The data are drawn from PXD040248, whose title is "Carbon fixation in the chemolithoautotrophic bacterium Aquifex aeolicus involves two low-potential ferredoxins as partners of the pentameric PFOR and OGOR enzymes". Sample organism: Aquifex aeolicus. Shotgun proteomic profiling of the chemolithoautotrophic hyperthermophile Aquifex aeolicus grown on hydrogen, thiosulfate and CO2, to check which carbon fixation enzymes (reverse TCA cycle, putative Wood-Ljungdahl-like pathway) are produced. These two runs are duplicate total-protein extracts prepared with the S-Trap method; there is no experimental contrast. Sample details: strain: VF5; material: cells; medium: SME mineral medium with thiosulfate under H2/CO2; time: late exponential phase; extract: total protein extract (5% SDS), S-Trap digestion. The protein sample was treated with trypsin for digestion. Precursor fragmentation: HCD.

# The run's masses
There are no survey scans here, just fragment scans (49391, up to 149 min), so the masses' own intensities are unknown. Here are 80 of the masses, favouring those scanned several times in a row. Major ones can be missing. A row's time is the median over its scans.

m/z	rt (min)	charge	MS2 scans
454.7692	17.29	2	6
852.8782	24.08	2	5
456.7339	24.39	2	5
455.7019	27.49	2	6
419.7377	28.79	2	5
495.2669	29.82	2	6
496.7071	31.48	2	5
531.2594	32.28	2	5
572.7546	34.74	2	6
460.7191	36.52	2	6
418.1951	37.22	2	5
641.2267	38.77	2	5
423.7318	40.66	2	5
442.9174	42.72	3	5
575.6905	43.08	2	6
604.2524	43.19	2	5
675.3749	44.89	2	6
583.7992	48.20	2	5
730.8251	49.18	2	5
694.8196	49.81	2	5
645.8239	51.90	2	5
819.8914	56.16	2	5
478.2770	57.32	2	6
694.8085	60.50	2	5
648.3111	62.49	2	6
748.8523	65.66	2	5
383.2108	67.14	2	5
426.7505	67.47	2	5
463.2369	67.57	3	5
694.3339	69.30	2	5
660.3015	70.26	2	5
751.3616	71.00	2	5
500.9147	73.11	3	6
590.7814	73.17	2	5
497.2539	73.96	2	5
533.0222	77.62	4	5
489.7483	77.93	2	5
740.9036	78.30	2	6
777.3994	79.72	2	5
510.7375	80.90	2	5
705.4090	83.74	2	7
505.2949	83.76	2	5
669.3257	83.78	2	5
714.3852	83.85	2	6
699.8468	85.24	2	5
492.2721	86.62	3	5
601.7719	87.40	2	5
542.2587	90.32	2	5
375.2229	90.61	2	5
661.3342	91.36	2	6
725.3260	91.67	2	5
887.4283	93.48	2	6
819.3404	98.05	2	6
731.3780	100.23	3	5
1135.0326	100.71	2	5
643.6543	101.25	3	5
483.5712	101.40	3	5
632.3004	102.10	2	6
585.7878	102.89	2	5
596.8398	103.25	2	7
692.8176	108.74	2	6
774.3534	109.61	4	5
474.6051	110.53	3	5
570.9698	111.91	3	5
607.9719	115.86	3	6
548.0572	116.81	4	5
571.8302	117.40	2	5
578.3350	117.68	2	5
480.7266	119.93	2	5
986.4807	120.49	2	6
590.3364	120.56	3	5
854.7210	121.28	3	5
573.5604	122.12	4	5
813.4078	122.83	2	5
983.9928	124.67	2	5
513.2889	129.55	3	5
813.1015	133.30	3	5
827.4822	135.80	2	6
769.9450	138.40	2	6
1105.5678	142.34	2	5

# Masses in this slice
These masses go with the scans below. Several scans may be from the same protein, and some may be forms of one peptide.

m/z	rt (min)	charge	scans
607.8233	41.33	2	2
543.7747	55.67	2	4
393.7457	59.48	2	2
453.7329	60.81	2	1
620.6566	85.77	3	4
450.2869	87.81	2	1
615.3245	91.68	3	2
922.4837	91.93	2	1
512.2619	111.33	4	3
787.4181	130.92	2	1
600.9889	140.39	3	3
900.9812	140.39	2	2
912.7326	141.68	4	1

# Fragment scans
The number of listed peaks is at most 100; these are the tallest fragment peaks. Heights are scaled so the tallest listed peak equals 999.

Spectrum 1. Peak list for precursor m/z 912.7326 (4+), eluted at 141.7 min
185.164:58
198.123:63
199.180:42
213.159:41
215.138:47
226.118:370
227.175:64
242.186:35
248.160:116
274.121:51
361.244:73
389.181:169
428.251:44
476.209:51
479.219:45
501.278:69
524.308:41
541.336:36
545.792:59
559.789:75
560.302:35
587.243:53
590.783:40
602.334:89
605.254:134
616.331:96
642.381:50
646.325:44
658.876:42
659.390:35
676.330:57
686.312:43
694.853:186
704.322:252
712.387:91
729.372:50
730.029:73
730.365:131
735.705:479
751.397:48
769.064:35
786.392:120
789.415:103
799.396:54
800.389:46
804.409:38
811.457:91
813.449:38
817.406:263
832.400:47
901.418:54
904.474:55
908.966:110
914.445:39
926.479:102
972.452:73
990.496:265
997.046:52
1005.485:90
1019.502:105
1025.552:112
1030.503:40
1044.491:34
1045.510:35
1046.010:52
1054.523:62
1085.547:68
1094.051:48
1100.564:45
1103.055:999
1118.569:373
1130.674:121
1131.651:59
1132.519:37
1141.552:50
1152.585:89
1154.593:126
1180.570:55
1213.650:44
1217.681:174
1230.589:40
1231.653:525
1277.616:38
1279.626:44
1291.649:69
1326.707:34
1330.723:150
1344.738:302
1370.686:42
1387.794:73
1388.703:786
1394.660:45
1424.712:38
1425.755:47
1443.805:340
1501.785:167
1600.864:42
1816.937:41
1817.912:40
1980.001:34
Identified fragments: y2 +TK (248.16), y3 +L (361.24), y4 +Y (524.31), y6 +ST (712.39), y7 +V (811.46), y8 +D (926.48), y9 +V (1025.55), y10 +E (1154.59), y11 +H (1291.65), y11^2 (646.33), y12 +P (1388.70), y12^2 (694.85), y13 +L (1501.79), y13^2 (751.40), y14 +V (1600.86), y16 +SE (1816.94), y16^2 (908.97), y17 +Y (1980.00), y17^2 (990.50), y18^2 +Q (1054.52), y19^2 +P (1103.06), y19^3 (735.71), y20^2 +V (1152.59), b2 +IK (242.19), b4 +EG (428.25), b5 +L (541.34), b6 +T (642.38), b8 +FD (904.47), b9 +D (1019.50), b10 +V (1118.57), b10^2 (559.79), b11 +L (1231.65), b11^2 (616.33), b12 +L (1344.74), b13 +V (1443.81), y12-H2O (1370.69), y18-NH3^2 (1046.01), y19-H2O^2 (1094.05), b10-H2O (1100.56), b11-H2O (1213.65), VL-CO internal (185.16), PQ-CO internal (198.12), LL-CO internal (199.18), VL internal (213.16), LT internal (215.14), PQ internal (226.12), LL internal (227.18), PQY internal (389.18), PQYSE internal (605.25), PQYSEV internal (704.32)
What it could be:
  IKEGLTFDDVLLVPQYSEVLPHEVDVSTYLTK - 0.99
From: Inosine-5'-monophosphate dehydrogenase (guaB, O67820)

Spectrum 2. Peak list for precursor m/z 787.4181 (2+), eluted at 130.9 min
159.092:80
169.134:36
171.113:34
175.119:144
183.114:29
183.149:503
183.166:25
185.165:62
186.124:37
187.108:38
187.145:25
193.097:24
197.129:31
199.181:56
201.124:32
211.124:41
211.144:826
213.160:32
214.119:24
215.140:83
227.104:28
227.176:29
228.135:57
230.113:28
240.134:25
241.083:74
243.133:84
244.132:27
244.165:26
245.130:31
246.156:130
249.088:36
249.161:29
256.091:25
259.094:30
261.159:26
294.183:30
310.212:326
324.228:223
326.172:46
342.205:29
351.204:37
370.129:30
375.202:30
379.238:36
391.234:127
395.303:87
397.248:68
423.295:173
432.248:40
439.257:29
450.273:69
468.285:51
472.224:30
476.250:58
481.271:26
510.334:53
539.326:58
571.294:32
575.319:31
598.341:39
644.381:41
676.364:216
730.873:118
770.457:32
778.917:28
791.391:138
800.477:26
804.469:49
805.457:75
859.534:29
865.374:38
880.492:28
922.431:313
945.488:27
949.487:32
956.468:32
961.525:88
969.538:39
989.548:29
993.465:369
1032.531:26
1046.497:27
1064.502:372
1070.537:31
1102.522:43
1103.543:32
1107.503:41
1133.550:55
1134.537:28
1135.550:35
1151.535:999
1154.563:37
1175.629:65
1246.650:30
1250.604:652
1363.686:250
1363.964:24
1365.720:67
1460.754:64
Identified fragments: y1 +R (175.12), y2 +A (246.16), y3 +E (375.20), y4 +T (476.25), y5 +V (575.32), y6 +T (676.36), y7 +D (791.39), y8 +M (922.43), y9 +A (993.47), y10 +A (1064.50), y11 +S (1151.54), y12 +V (1250.60), y13 +I (1363.69), y14 +P (1460.75), y14^2 (730.87), b2 +IP (211.14), b3 +I (324.23), b4 +V (423.30), b5 +S (510.33), y10-H2O (1046.50), a2 (183.15), a4 (395.30), TV-H2O internal (183.11), IV-CO internal (185.17), VS internal (187.11), TV internal (201.12), IV internal (213.16), SAA internal (230.11), PIV internal (310.21), PIVSA internal (468.29)
What it could be:
  IPIVSAAMDTVTEAR - 0.99
From: Inosine-5'-monophosphate dehydrogenase (guaB, O67820)

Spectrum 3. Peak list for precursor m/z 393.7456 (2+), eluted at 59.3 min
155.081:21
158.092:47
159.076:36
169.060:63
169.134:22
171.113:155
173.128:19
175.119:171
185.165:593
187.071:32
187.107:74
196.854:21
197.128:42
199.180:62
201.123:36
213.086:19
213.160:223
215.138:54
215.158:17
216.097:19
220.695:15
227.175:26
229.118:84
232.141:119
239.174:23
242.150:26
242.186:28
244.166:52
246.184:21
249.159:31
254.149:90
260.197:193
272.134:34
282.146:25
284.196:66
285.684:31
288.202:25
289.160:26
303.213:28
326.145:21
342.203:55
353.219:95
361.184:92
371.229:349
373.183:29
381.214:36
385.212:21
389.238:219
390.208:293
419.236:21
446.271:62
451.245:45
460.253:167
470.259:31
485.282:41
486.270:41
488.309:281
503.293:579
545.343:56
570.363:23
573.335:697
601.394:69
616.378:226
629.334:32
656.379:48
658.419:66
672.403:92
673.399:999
Identified fragments: y1 +R (175.12), y2 +N (289.16), y3 +T (390.21), y4 +L (503.29), y5 +I (616.38), y6 +G (673.40), b2 +IG (171.11), b3 +I (284.20), y1-NH3 (158.09), y2-NH3 (272.13), y3-NH3 (373.18), y4-H2O (485.28), y4-NH3 (486.27)
What it could be:
  IGILTNR - 0.99
From: Inosine-5'-monophosphate dehydrogenase (guaB, O67820)

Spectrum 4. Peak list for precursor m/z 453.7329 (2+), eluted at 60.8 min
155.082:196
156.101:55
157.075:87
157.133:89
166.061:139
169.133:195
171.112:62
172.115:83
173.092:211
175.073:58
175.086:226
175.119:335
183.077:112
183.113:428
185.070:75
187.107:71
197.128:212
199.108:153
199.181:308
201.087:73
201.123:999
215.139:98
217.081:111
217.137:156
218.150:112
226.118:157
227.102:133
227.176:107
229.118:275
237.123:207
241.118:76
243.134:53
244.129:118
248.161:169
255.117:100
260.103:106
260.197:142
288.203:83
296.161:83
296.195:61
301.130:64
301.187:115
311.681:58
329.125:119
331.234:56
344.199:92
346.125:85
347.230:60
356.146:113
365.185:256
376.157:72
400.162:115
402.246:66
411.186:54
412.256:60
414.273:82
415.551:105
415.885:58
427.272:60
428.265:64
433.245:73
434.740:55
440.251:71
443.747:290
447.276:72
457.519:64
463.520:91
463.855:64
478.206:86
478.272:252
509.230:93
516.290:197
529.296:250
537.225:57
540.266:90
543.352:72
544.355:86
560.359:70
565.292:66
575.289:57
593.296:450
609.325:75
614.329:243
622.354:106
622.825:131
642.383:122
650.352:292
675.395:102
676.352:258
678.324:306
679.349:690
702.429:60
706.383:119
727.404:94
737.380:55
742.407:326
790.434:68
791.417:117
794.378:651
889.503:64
Identified fragments: y2 +AK (218.15), y3 +M[Oxidation] (365.19), y4 +I (478.27), y5 +D (593.30), y6 +L (706.38), b2 +EA (201.09), y2-NH3 (201.12), y3-CH4SO (301.19), y4-CH4SO (414.27), y5-CH4SO (529.30), y5-H2O (575.29), y6-CH4SO (642.38), b2-H2O (183.08), b3-H2O (296.16), b4-H2O (411.19), a2 (173.09)
What it could be:
  EALDIM[Oxidation]AK - 0.99
From: Inosine-5'-monophosphate dehydrogenase (guaB, O67820)

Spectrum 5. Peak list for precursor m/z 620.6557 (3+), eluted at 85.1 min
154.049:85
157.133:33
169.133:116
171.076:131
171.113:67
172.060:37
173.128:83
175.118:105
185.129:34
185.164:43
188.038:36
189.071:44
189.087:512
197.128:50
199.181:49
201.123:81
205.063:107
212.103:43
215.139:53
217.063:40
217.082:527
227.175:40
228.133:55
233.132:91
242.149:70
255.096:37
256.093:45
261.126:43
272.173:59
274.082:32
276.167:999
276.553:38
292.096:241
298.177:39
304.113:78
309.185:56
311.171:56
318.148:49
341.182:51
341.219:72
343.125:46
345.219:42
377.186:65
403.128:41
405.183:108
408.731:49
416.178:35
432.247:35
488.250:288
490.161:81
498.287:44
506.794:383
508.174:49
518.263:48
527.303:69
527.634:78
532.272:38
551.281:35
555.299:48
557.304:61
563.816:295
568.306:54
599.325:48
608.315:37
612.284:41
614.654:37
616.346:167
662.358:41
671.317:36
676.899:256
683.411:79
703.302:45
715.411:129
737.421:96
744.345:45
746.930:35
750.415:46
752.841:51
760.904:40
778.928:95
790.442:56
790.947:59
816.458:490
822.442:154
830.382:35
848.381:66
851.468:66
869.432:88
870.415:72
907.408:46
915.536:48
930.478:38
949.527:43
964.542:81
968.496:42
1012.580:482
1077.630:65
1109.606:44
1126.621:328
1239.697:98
Identified fragments: y1 +R (175.12), y2 +T (276.17), y4 +PD (488.25), y5 +K (616.35), y6 +V (715.41), y7 +T (816.46), y7^2 (408.73), y8 +V (915.54), y9 +P (1012.58), y9^2 (506.79), y10 +N (1126.62), y10^2 (563.82), y11 +I (1239.70), y12^2 +I (676.90), y13^2 +M[Oxidation] (750.42), y14^2 +G (778.93), y15^2 +S (822.44), b2 +SE (217.08), b3 +S (304.11), b5 +GM[Oxidation] (508.17), b8 +IIN (848.38), y10-NH3 (1109.61), y10-NH3^2 (555.30), y14-CH4SO^2 (746.93), y15-CH4SO^2 (790.44), b4-H2O (343.13), b5-H2O (490.16), b8-H2O (830.38), a2 (189.09), p-CH4SO^3 (599.33), p-H2O^3 (614.65), p^2 (930.48), PV-CO internal (169.13), VT-CO internal (173.13), PV internal (197.13), II-CO internal (199.18), VT internal (201.12), GM[Oxidation] internal (205.06), NP internal (212.10), II internal (227.18), IN internal (228.13), M[Oxidation]I-CO internal (233.13), M[Oxidation]I internal (261.13), SGM[Oxidation] internal (292.10), PVT internal (298.18), NPV internal (311.17), GM[Oxidation]I internal (318.15), KPD internal (341.18), IIN internal (341.22), SGM[Oxidation]I internal (405.18), y15-CH4SO^2 isotope (790.95)
What it could be:
  SESGM[Oxidation]IINPVTVKPDTR - 0.99
From: Inosine-5'-monophosphate dehydrogenase (guaB, O67820)

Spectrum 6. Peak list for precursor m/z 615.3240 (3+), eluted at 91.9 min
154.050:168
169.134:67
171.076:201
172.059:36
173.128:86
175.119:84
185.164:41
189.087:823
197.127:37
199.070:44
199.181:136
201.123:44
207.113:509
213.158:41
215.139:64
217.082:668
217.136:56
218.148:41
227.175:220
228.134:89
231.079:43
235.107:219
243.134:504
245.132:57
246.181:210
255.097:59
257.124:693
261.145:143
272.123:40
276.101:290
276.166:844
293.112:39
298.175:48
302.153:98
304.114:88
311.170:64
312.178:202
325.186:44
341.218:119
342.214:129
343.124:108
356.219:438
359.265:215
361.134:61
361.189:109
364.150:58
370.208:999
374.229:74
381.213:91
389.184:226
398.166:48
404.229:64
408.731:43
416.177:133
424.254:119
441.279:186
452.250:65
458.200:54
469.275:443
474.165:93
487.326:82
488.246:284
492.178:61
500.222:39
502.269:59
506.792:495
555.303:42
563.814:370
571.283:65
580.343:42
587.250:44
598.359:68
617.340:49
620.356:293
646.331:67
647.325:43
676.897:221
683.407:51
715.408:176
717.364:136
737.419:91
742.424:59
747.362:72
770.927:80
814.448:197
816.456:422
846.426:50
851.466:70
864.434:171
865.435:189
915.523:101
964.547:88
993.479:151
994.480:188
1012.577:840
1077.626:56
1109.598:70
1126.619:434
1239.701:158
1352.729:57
Against scan 5, the neutral mass is about 16.00 Da lighter. Shared peaks include that scan's y7^2, y8, y9, y9^2, y10, y10^2, y11 and y12^2. Shifted by that mass, divided by the ion's charge: scan 5's b5 to 492.18, y13^2 to 742.42, y14^2 to 770.93, y15^2 to 814.45.
Identified fragments: y1 +R (175.12), y2 +T (276.17), y4 +PD (488.25), y6 +VK (715.41), y7 +T (816.46), y7^2 (408.73), y8 +V (915.52), y9 +P (1012.58), y9^2 (506.79), y10 +N (1126.62), y10^2 (563.81), y11 +I (1239.70), y11^2 (620.36), y12^2 +I (676.90), y13^2 +M (742.42), y14^2 +G (770.93), y15^2 +S (814.45), b2 +SE (217.08), b3 +S (304.11), b4 +G (361.13), b5 +M (492.18), y10-NH3 (1109.60), y10-NH3^2 (555.30), b2-H2O (199.07), b4-H2O (343.12), b5-H2O (474.17), b6-H2O (587.25), a2 (189.09), PV-CO internal (169.13), VT-CO internal (173.13), PV internal (197.13), II-CO internal (199.18), VT internal (201.12), MI-CO internal (217.14), II internal (227.18), IN internal (228.13), MI internal (245.13), SGM internal (276.10), PVT internal (298.18), GMI internal (302.15), NPV internal (311.17), INP internal (325.19), IIN internal (341.22), SGMI internal (389.18), INPV internal (424.25)
What it could be:
  SESGMIINPVTVKPDTR - 0.99
From: Inosine-5'-monophosphate dehydrogenase (guaB, O67820)

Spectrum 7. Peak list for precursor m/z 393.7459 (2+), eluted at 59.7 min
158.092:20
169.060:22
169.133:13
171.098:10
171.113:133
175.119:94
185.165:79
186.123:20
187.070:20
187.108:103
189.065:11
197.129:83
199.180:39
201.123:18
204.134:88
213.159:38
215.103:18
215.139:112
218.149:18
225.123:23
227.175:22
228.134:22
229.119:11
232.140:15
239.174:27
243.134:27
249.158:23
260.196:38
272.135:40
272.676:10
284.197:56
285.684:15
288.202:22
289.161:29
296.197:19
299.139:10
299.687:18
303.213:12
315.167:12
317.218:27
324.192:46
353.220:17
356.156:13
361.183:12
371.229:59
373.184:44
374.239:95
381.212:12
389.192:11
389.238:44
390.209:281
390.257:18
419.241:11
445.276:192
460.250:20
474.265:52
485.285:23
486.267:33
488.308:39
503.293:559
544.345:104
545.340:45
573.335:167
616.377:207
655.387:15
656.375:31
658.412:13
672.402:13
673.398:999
The same precursor as scan 3 and at about the same time. Shared peaks include scan 3's b2, b3, y1, y2, y3, y4, y5 and y6.
Identified fragments: y1 +R (175.12), y2 +N (289.16), y3 +T (390.21), y4 +L (503.29), y5 +I (616.38), y6 +G (673.40), b2 +IG (171.11), b3 +I (284.20), y1-NH3 (158.09), y2-NH3 (272.14), y3-NH3 (373.18), y4-H2O (485.29), y4-NH3 (486.27), y5-H2O^2 (299.69), y6-H2O (655.39), y6-NH3 (656.38), LT-H2O internal (197.13), IL-CO internal (199.18), LT internal (215.14), IL internal (227.18)
What it could be:
  IGILTNR - 0.99
From: Inosine-5'-monophosphate dehydrogenase (guaB, O67820)

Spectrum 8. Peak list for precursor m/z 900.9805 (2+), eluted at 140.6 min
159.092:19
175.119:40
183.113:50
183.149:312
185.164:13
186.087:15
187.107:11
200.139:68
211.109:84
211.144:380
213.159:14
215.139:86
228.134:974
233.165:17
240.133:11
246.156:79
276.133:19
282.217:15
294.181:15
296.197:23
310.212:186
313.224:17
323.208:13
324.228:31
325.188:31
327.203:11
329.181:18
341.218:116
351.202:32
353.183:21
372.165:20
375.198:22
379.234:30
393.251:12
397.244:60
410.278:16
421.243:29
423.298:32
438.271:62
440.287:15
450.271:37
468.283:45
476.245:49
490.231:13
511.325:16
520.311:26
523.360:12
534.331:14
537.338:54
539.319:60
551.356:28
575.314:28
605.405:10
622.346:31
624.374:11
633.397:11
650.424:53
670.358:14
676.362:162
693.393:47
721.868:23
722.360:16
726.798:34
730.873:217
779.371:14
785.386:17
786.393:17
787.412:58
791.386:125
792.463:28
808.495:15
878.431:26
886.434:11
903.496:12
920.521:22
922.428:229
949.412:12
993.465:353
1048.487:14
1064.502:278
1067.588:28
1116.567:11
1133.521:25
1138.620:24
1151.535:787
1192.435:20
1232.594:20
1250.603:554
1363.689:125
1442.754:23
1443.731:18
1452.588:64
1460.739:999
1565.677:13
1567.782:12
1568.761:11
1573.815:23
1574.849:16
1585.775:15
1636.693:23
Compared with scan 2, this peptide measures about 227.12 Da heavier. Recurring here: that scan's y8, y9, y10, y11, y12, y13, y14 and y14^2. Moved by the same mass: that scan's b2 to 438.27 (b4 here), b3 to 551.36 (b5 here), b4 to 650.42 (b6 here).
Identified fragments: y1 +R (175.12), y2 +A (246.16), y3 +E (375.20), y4 +T (476.25), y5 +V (575.31), y6 +T (676.36), y7 +D (791.39), y8 +M (922.43), y9 +A (993.47), y10 +A (1064.50), y11 +S (1151.54), y12 +V (1250.60), y13 +I (1363.69), y14 +P (1460.74), y14^2 (730.87), y15 +I (1573.82), y15^2 (787.41), b2 +LN (228.13), b3 +I (341.22), b4 +P (438.27), b5 +I (551.36), b6 +V (650.42), b8 +SA (808.50), y11-H2O (1133.52), y12-H2O (1232.59), y14-H2O^2 (721.87), y14-NH3^2 (722.36), b2-NH3 (211.11), b3-H2O (323.21), b4-NH3 (421.24), b5-NH3 (534.33), b6-NH3 (633.40), a2 (200.14), a3 (313.22), a4 (410.28), a5 (523.36), IP-CO internal (183.15), IV-CO internal (185.16), VS internal (187.11), IP internal (211.14), IV internal (213.16), PIV internal (310.21), IPI internal (324.23), NIP internal (325.19), VSAA internal (329.18), PIVS internal (397.24), IPIV internal (423.30), PIVSA internal (468.28), PIVSAA internal (539.32)
What it could be:
  LNIPIVSAAMDTVTEAR - 0.99
From: Inosine-5'-monophosphate dehydrogenase (guaB, O67820)
Another precursor seems to contribute: LFDGSYHEVDSSDIAFQVAGSLAFK (3+), giving y2 (294.18), y7 (693.39), y8 (792.46), y9 (920.52), y10 (1067.59), y11 (1138.62), b13 (1452.59), b14 (1565.68)

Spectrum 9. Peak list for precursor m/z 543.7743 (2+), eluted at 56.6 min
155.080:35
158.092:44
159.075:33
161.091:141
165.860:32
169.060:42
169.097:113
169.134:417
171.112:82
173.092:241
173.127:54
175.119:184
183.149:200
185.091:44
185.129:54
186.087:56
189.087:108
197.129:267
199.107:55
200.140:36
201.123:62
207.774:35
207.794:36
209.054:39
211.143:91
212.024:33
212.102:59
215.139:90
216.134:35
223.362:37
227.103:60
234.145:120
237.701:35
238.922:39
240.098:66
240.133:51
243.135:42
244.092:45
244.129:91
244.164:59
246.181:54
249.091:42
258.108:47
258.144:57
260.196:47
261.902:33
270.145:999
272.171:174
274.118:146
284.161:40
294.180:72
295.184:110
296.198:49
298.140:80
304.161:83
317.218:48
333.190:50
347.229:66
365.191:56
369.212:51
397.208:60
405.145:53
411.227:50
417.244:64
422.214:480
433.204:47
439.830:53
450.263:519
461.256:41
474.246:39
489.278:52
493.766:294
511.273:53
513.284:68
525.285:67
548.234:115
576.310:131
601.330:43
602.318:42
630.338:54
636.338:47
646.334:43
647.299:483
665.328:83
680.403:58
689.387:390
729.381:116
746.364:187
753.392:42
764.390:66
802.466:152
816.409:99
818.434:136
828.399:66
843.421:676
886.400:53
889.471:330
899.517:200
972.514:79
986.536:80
Identified fragments: y1 +R (175.12), y2 +E (304.16), y3 +E (433.20), y4 +D (548.23), y5 +V (647.30), y6 +V (746.36), y7 +P (843.42), y7^2 (422.21), b3 +SGV (244.13), y1-NH3 (158.09), b7-H2O (636.34), a3 (216.13), VPV internal (296.20), PVVD internal (411.23)
What it could be:
  SGVPVVDEER - 0.99
From: Inosine-5'-monophosphate dehydrogenase (guaB, O67820)

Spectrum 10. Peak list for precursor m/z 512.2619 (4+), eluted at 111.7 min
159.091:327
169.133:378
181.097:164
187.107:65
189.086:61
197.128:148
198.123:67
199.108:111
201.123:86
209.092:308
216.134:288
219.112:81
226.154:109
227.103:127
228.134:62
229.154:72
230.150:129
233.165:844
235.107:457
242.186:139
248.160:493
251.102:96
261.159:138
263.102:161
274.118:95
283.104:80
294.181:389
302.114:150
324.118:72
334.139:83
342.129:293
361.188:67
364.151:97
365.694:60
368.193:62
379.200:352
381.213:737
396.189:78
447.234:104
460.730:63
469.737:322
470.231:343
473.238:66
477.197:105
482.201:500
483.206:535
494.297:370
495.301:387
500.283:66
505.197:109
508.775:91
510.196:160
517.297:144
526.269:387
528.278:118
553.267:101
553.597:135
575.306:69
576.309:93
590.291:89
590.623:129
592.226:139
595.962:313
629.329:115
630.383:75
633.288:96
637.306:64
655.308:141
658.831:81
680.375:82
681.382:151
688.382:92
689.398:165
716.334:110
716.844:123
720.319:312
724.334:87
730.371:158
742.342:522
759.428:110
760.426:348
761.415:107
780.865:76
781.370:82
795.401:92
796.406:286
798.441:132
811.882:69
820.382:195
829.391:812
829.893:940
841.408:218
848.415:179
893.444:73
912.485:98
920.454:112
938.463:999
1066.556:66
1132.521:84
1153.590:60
Identified fragments: y2 +TK (248.16), y3 +M (379.20), y4 +F (526.27), y5 +E (655.31), y6 +S (742.34), y7 +V (841.41), y8 +P (938.46), y8^2 (469.74), y9 +K (1066.56), y10 +S (1153.59), y11^2 +Y (658.83), y13^2 +ED (780.87), y14^2 +P (829.39), y14^3 (553.27), y15^3 +K (595.96), b2 +FI (261.16), b6 (730.37), b6^2 (365.69), b7 +Y (893.44), y2-H2O (230.15), y3-H2O (361.19), y3-H2O^2 (181.10), y5-H2O (637.31), y6-H2O (724.33), y8-H2O (920.45), y8-H2O^2 (460.73), y14-H2O^2 (820.38), a2 (233.17), PED-H2O internal (324.12), PED internal (342.13), SEF internal (364.15), PEDYS internal (592.23), PEDYSK internal (720.32), y14^3 isotope (553.60), y13^2 isotope (781.37), y14^2 isotope (829.89)
What it could be:
  FIKPEDYSKPVSEFMTK - 0.99
From: Inosine-5'-monophosphate dehydrogenase (guaB, O67820)

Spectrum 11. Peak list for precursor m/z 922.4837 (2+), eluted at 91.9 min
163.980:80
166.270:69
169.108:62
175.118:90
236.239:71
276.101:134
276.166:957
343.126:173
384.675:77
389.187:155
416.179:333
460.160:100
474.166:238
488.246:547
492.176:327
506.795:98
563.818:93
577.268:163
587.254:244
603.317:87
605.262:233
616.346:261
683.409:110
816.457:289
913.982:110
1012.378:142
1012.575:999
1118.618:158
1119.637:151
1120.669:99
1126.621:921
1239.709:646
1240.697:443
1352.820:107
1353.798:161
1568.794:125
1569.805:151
The same neutral mass as scan 6, at another charge and at about the same time. Recurring here: scan 6's y2, y4, y7, y9, y9^2, y10, y10^2 and y11.
Identified fragments: y1 +R (175.12), y2 +T (276.17), y4 +PD (488.25), y5 +K (616.35), y7 +TV (816.46), y9 +PV (1012.58), y9^2 (506.80), y10 +N (1126.62), y10^2 (563.82), y11 +I (1239.71), b5 (492.18), b6 +I (605.26), b15 (1568.79), b4-H2O (343.13), b5-H2O (474.17), b6-H2O (587.25), a6 (577.27), p-NH3^2 (913.98), SGM internal (276.10), SGMI internal (389.19), b15 isotope (1569.81)
What it could be:
  SESGMIINPVTVKPDTR - 0.99
From: Inosine-5'-monophosphate dehydrogenase (guaB, O67820)

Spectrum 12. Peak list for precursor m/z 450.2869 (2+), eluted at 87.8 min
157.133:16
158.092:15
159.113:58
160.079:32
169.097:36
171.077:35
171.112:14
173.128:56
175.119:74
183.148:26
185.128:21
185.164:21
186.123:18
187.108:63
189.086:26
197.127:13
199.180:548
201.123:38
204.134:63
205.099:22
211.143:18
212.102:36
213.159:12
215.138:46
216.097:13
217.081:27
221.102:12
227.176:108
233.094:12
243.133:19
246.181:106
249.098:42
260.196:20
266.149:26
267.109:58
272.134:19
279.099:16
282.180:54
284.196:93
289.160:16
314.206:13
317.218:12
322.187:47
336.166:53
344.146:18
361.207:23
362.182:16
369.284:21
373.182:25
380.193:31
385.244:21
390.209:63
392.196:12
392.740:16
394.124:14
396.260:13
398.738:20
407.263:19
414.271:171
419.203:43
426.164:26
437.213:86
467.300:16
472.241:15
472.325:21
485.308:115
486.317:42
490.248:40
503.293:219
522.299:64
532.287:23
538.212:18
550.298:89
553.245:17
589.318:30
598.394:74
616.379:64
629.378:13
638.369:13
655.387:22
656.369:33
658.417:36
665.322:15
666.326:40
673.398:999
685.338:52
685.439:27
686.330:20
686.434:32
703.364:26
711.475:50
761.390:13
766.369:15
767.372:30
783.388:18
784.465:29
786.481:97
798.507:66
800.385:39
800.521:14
Relative to scan 7, this peptide measures about 113.08 Da heavier. Recurring here: that scan's y1, y2, y3, y4, y5 and y6. Shifted by that mass: that scan's b2 to 284.20 (b3 here).
Identified fragments: y1 +R (175.12), y2 +N (289.16), y3 +T (390.21), y4 +L (503.29), y5 +I (616.38), y6 +G (673.40), y7 +I (786.48), b2 +LI (227.18), b3 +G (284.20), y1-NH3 (158.09), y2-NH3 (272.13), y3-NH3 (373.18), y6-H2O (655.39), y6-NH3 (656.37), a2 (199.18), IG internal (171.11), LT-H2O internal (197.13), LT internal (215.14), TN internal (216.10), GILT internal (385.24)
What it could be:
  LIGILTNR - 0.99
From: Inosine-5'-monophosphate dehydrogenase (guaB, O67820)
Another precursor seems to contribute: EHLGLPNVEDVK (3+), giving y2 (246.18), b2 (267.11), y3 (361.21), b3 (380.19), b4 (437.21), y4 (490.25), b5 (550.30), y5 (589.32), y6 (703.36), b7 (761.39)

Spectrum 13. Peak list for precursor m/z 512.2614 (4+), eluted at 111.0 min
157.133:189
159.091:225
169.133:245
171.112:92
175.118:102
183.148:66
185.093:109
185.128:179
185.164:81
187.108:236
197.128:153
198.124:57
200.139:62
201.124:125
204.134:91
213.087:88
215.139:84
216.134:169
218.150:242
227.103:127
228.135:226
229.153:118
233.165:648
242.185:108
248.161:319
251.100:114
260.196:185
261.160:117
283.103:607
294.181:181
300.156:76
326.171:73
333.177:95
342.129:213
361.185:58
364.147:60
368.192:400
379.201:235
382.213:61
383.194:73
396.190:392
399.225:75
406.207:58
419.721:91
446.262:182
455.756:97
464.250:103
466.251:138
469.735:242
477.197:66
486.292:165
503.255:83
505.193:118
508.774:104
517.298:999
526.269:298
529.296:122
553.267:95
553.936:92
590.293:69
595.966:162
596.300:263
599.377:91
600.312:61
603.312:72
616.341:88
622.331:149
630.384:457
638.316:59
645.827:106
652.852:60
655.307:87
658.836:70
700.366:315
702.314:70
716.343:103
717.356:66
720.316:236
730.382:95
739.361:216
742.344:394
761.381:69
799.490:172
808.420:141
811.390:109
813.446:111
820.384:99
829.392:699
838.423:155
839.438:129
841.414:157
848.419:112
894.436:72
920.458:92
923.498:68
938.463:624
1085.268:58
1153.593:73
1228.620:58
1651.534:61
Same precursor as scan 10. Shared peaks include that scan's y7, y8, y8^2, y10, y11^2, y14^2, y14^3 and y15^3.
Identified fragments: y2 +TK (248.16), y3 +M (379.20), y4 +F (526.27), y5 +E (655.31), y6 +S (742.34), y7 +V (841.41), y8 +P (938.46), y8^2 (469.74), y10 +SK (1153.59), y11^2 +Y (658.84), y12^2 +D (716.34), y14^2 +PE (829.39), y14^3 (553.27), y15^3 +K (595.97), b2 +FI (261.16), b6 (730.38), b10^2 (603.31), b11^2 +V (652.85), y3-H2O (361.19), y8-H2O (920.46), y14-H2O^2 (820.38), a2 (233.17), PED internal (342.13), PEDY internal (505.19), PEDYSK internal (720.32), y15^3 isotope (596.30)
What it could be:
  FIKPEDYSKPVSEFMTK - 0.99
From: Inosine-5'-monophosphate dehydrogenase (guaB, O67820)

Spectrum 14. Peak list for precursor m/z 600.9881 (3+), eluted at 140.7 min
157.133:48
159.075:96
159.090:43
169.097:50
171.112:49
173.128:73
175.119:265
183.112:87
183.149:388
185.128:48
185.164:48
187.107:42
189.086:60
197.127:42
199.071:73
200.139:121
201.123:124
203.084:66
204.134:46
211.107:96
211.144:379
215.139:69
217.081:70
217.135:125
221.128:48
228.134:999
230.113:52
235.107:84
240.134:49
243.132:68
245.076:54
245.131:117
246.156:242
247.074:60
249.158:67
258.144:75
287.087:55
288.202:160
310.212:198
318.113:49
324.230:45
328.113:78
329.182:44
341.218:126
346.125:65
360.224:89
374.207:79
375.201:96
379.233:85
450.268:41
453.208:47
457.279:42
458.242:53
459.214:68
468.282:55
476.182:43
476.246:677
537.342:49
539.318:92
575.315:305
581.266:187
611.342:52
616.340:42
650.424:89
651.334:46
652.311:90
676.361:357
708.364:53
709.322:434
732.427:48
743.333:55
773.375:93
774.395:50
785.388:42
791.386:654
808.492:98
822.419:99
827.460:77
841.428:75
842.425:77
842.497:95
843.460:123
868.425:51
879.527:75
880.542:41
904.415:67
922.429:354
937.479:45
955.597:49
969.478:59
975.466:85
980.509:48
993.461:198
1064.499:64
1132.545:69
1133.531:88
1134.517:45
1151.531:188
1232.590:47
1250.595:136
Same neutral mass as scan 8, in a different charge state and at about the same time. Shared peaks include scan 8's y5, y6, y7, y8, y9, y10, y11 and y12.
Identified fragments: y1 +R (175.12), y2 +A (246.16), y3 +E (375.20), y4 +T (476.25), y5 +V (575.32), y6 +T (676.36), y7 +D (791.39), y8 +M (922.43), y9 +A (993.46), y10 +A (1064.50), y11 +S (1151.53), y12 +V (1250.60), b2 +LN (228.13), b3 +I (341.22), b6 +PIV (650.42), b8 +SA (808.49), b9 +A (879.53), y4-NH3 (459.21), y4-NH3^2 (230.11), y7-H2O (773.38), y8-H2O (904.42), y8-NH3^2 (453.21), y9-H2O (975.47), y11-H2O (1133.53), y11-NH3 (1134.52), y12-H2O (1232.59), b2-NH3 (211.11), a2 (200.14), SA internal (159.08), VS-H2O internal (169.10), TV-CO internal (173.13), TV-H2O internal (183.11), IP-CO internal (183.15), VS internal (187.11), DT-CO internal (189.09), DT-H2O internal (199.07), TV internal (201.12), AM internal (203.08), IP internal (211.14), DT internal (217.08), VSA-H2O internal (240.13), MD internal (247.07), VSA internal (258.14), PIV internal (310.21), AMD internal (318.11), IPI internal (324.23), VSAA internal (329.18), PIVSA internal (468.28), PIVSAA internal (539.32)
What it could be:
  LNIPIVSAAMDTVTEAR - 0.99
From: Inosine-5'-monophosphate dehydrogenase (guaB, O67820)

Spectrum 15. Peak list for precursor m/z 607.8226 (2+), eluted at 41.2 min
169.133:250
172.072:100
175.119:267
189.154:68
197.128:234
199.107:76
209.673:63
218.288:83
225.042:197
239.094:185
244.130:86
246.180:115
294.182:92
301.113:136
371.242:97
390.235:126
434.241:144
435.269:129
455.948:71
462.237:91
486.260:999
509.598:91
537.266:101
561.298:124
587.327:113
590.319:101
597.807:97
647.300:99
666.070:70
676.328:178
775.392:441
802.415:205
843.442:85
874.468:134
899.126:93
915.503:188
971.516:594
Compared with scan 9, this peptide measures about 128.10 Da heavier. Recurring here: scan 9's b3. Shifted by that mass: scan 9's y3 to 561.30 (y4 here), y4 to 676.33 (y5 here), y5 to 775.39 (y6 here), y6 to 874.47 (y7 here), y7 to 971.52 (y8 here).
Identified fragments: y4 (561.30), y5 +D (676.33), y6 +V (775.39), y7 +V (874.47), y8 +P (971.52), y8^2 (486.26), b3 +SGV (244.13), VP-CO internal (169.13), VP internal (197.13)
What it could be:
  SGVPVVDEERK - 0.99
From: Inosine-5'-monophosphate dehydrogenase (guaB, O67820)

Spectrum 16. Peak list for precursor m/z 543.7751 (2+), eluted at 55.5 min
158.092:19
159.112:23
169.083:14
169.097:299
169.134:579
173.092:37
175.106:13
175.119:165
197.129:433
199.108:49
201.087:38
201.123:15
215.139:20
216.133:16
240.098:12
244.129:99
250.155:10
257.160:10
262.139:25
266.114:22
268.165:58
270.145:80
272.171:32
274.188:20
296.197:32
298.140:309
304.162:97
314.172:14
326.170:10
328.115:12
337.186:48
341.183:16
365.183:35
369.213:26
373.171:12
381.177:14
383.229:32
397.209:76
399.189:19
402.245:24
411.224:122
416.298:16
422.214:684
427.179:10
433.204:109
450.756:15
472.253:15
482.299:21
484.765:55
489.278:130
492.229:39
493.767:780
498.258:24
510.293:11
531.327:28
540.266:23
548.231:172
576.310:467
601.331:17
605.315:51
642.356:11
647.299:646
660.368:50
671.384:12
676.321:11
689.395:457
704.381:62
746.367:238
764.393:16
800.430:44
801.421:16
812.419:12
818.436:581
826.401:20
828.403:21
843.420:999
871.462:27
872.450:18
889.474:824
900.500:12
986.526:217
Same precursor as scan 9. Shared peaks include scan 9's y1, y2, y3, y4, y5, y6, y7 and y7^2.
Identified fragments: y1 +R (175.12), y2 +E (304.16), y3 +E (433.20), y4 +D (548.23), y5 +V (647.30), y6 +V (746.37), y7 +P (843.42), y7^2 (422.21), b3 +SGV (244.13), b4 +P (341.18), y1-NH3 (158.09), y7-NH3 (826.40), a3 (216.13), VPV internal (296.20), VVD internal (314.17), PVVD internal (411.22), PVVDE internal (540.27)
What it could be:
  SGVPVVDEER - 0.99
From: Inosine-5'-monophosphate dehydrogenase (guaB, O67820)

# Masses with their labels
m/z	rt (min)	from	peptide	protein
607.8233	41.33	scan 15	SGVPVVDEERK	guaB
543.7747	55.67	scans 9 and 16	SGVPVVDEER	guaB
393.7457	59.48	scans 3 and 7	IGILTNR	guaB
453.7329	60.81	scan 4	EALDIM[Oxidation]AK	guaB
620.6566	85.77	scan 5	SESGM[Oxidation]IINPVTVKPDTR	guaB
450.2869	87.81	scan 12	LIGILTNR	guaB
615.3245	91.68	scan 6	SESGMIINPVTVKPDTR	guaB
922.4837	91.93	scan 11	SESGMIINPVTVKPDTR	guaB
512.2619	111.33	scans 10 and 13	FIKPEDYSKPVSEFMTK	guaB
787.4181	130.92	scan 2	IPIVSAAMDTVTEAR	guaB
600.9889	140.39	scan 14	LNIPIVSAAMDTVTEAR	guaB
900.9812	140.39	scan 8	LNIPIVSAAMDTVTEAR	guaB
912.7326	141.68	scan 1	IKEGLTFDDVLLVPQYSEVLPHEVDVSTYLTK	guaB

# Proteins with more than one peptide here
- Scans 1, 2, 3, 4, 5, 6, 7, 8, 9, 10, 11, 12, 13, 14, 15 and 16: 10 peptides of Inosine-5'-monophosphate dehydrogenase (guaB, O67820). These scans cover residues 8-39, 43-59, 92-108, 111-118, 122-140 and 144-160 of its 490 residues.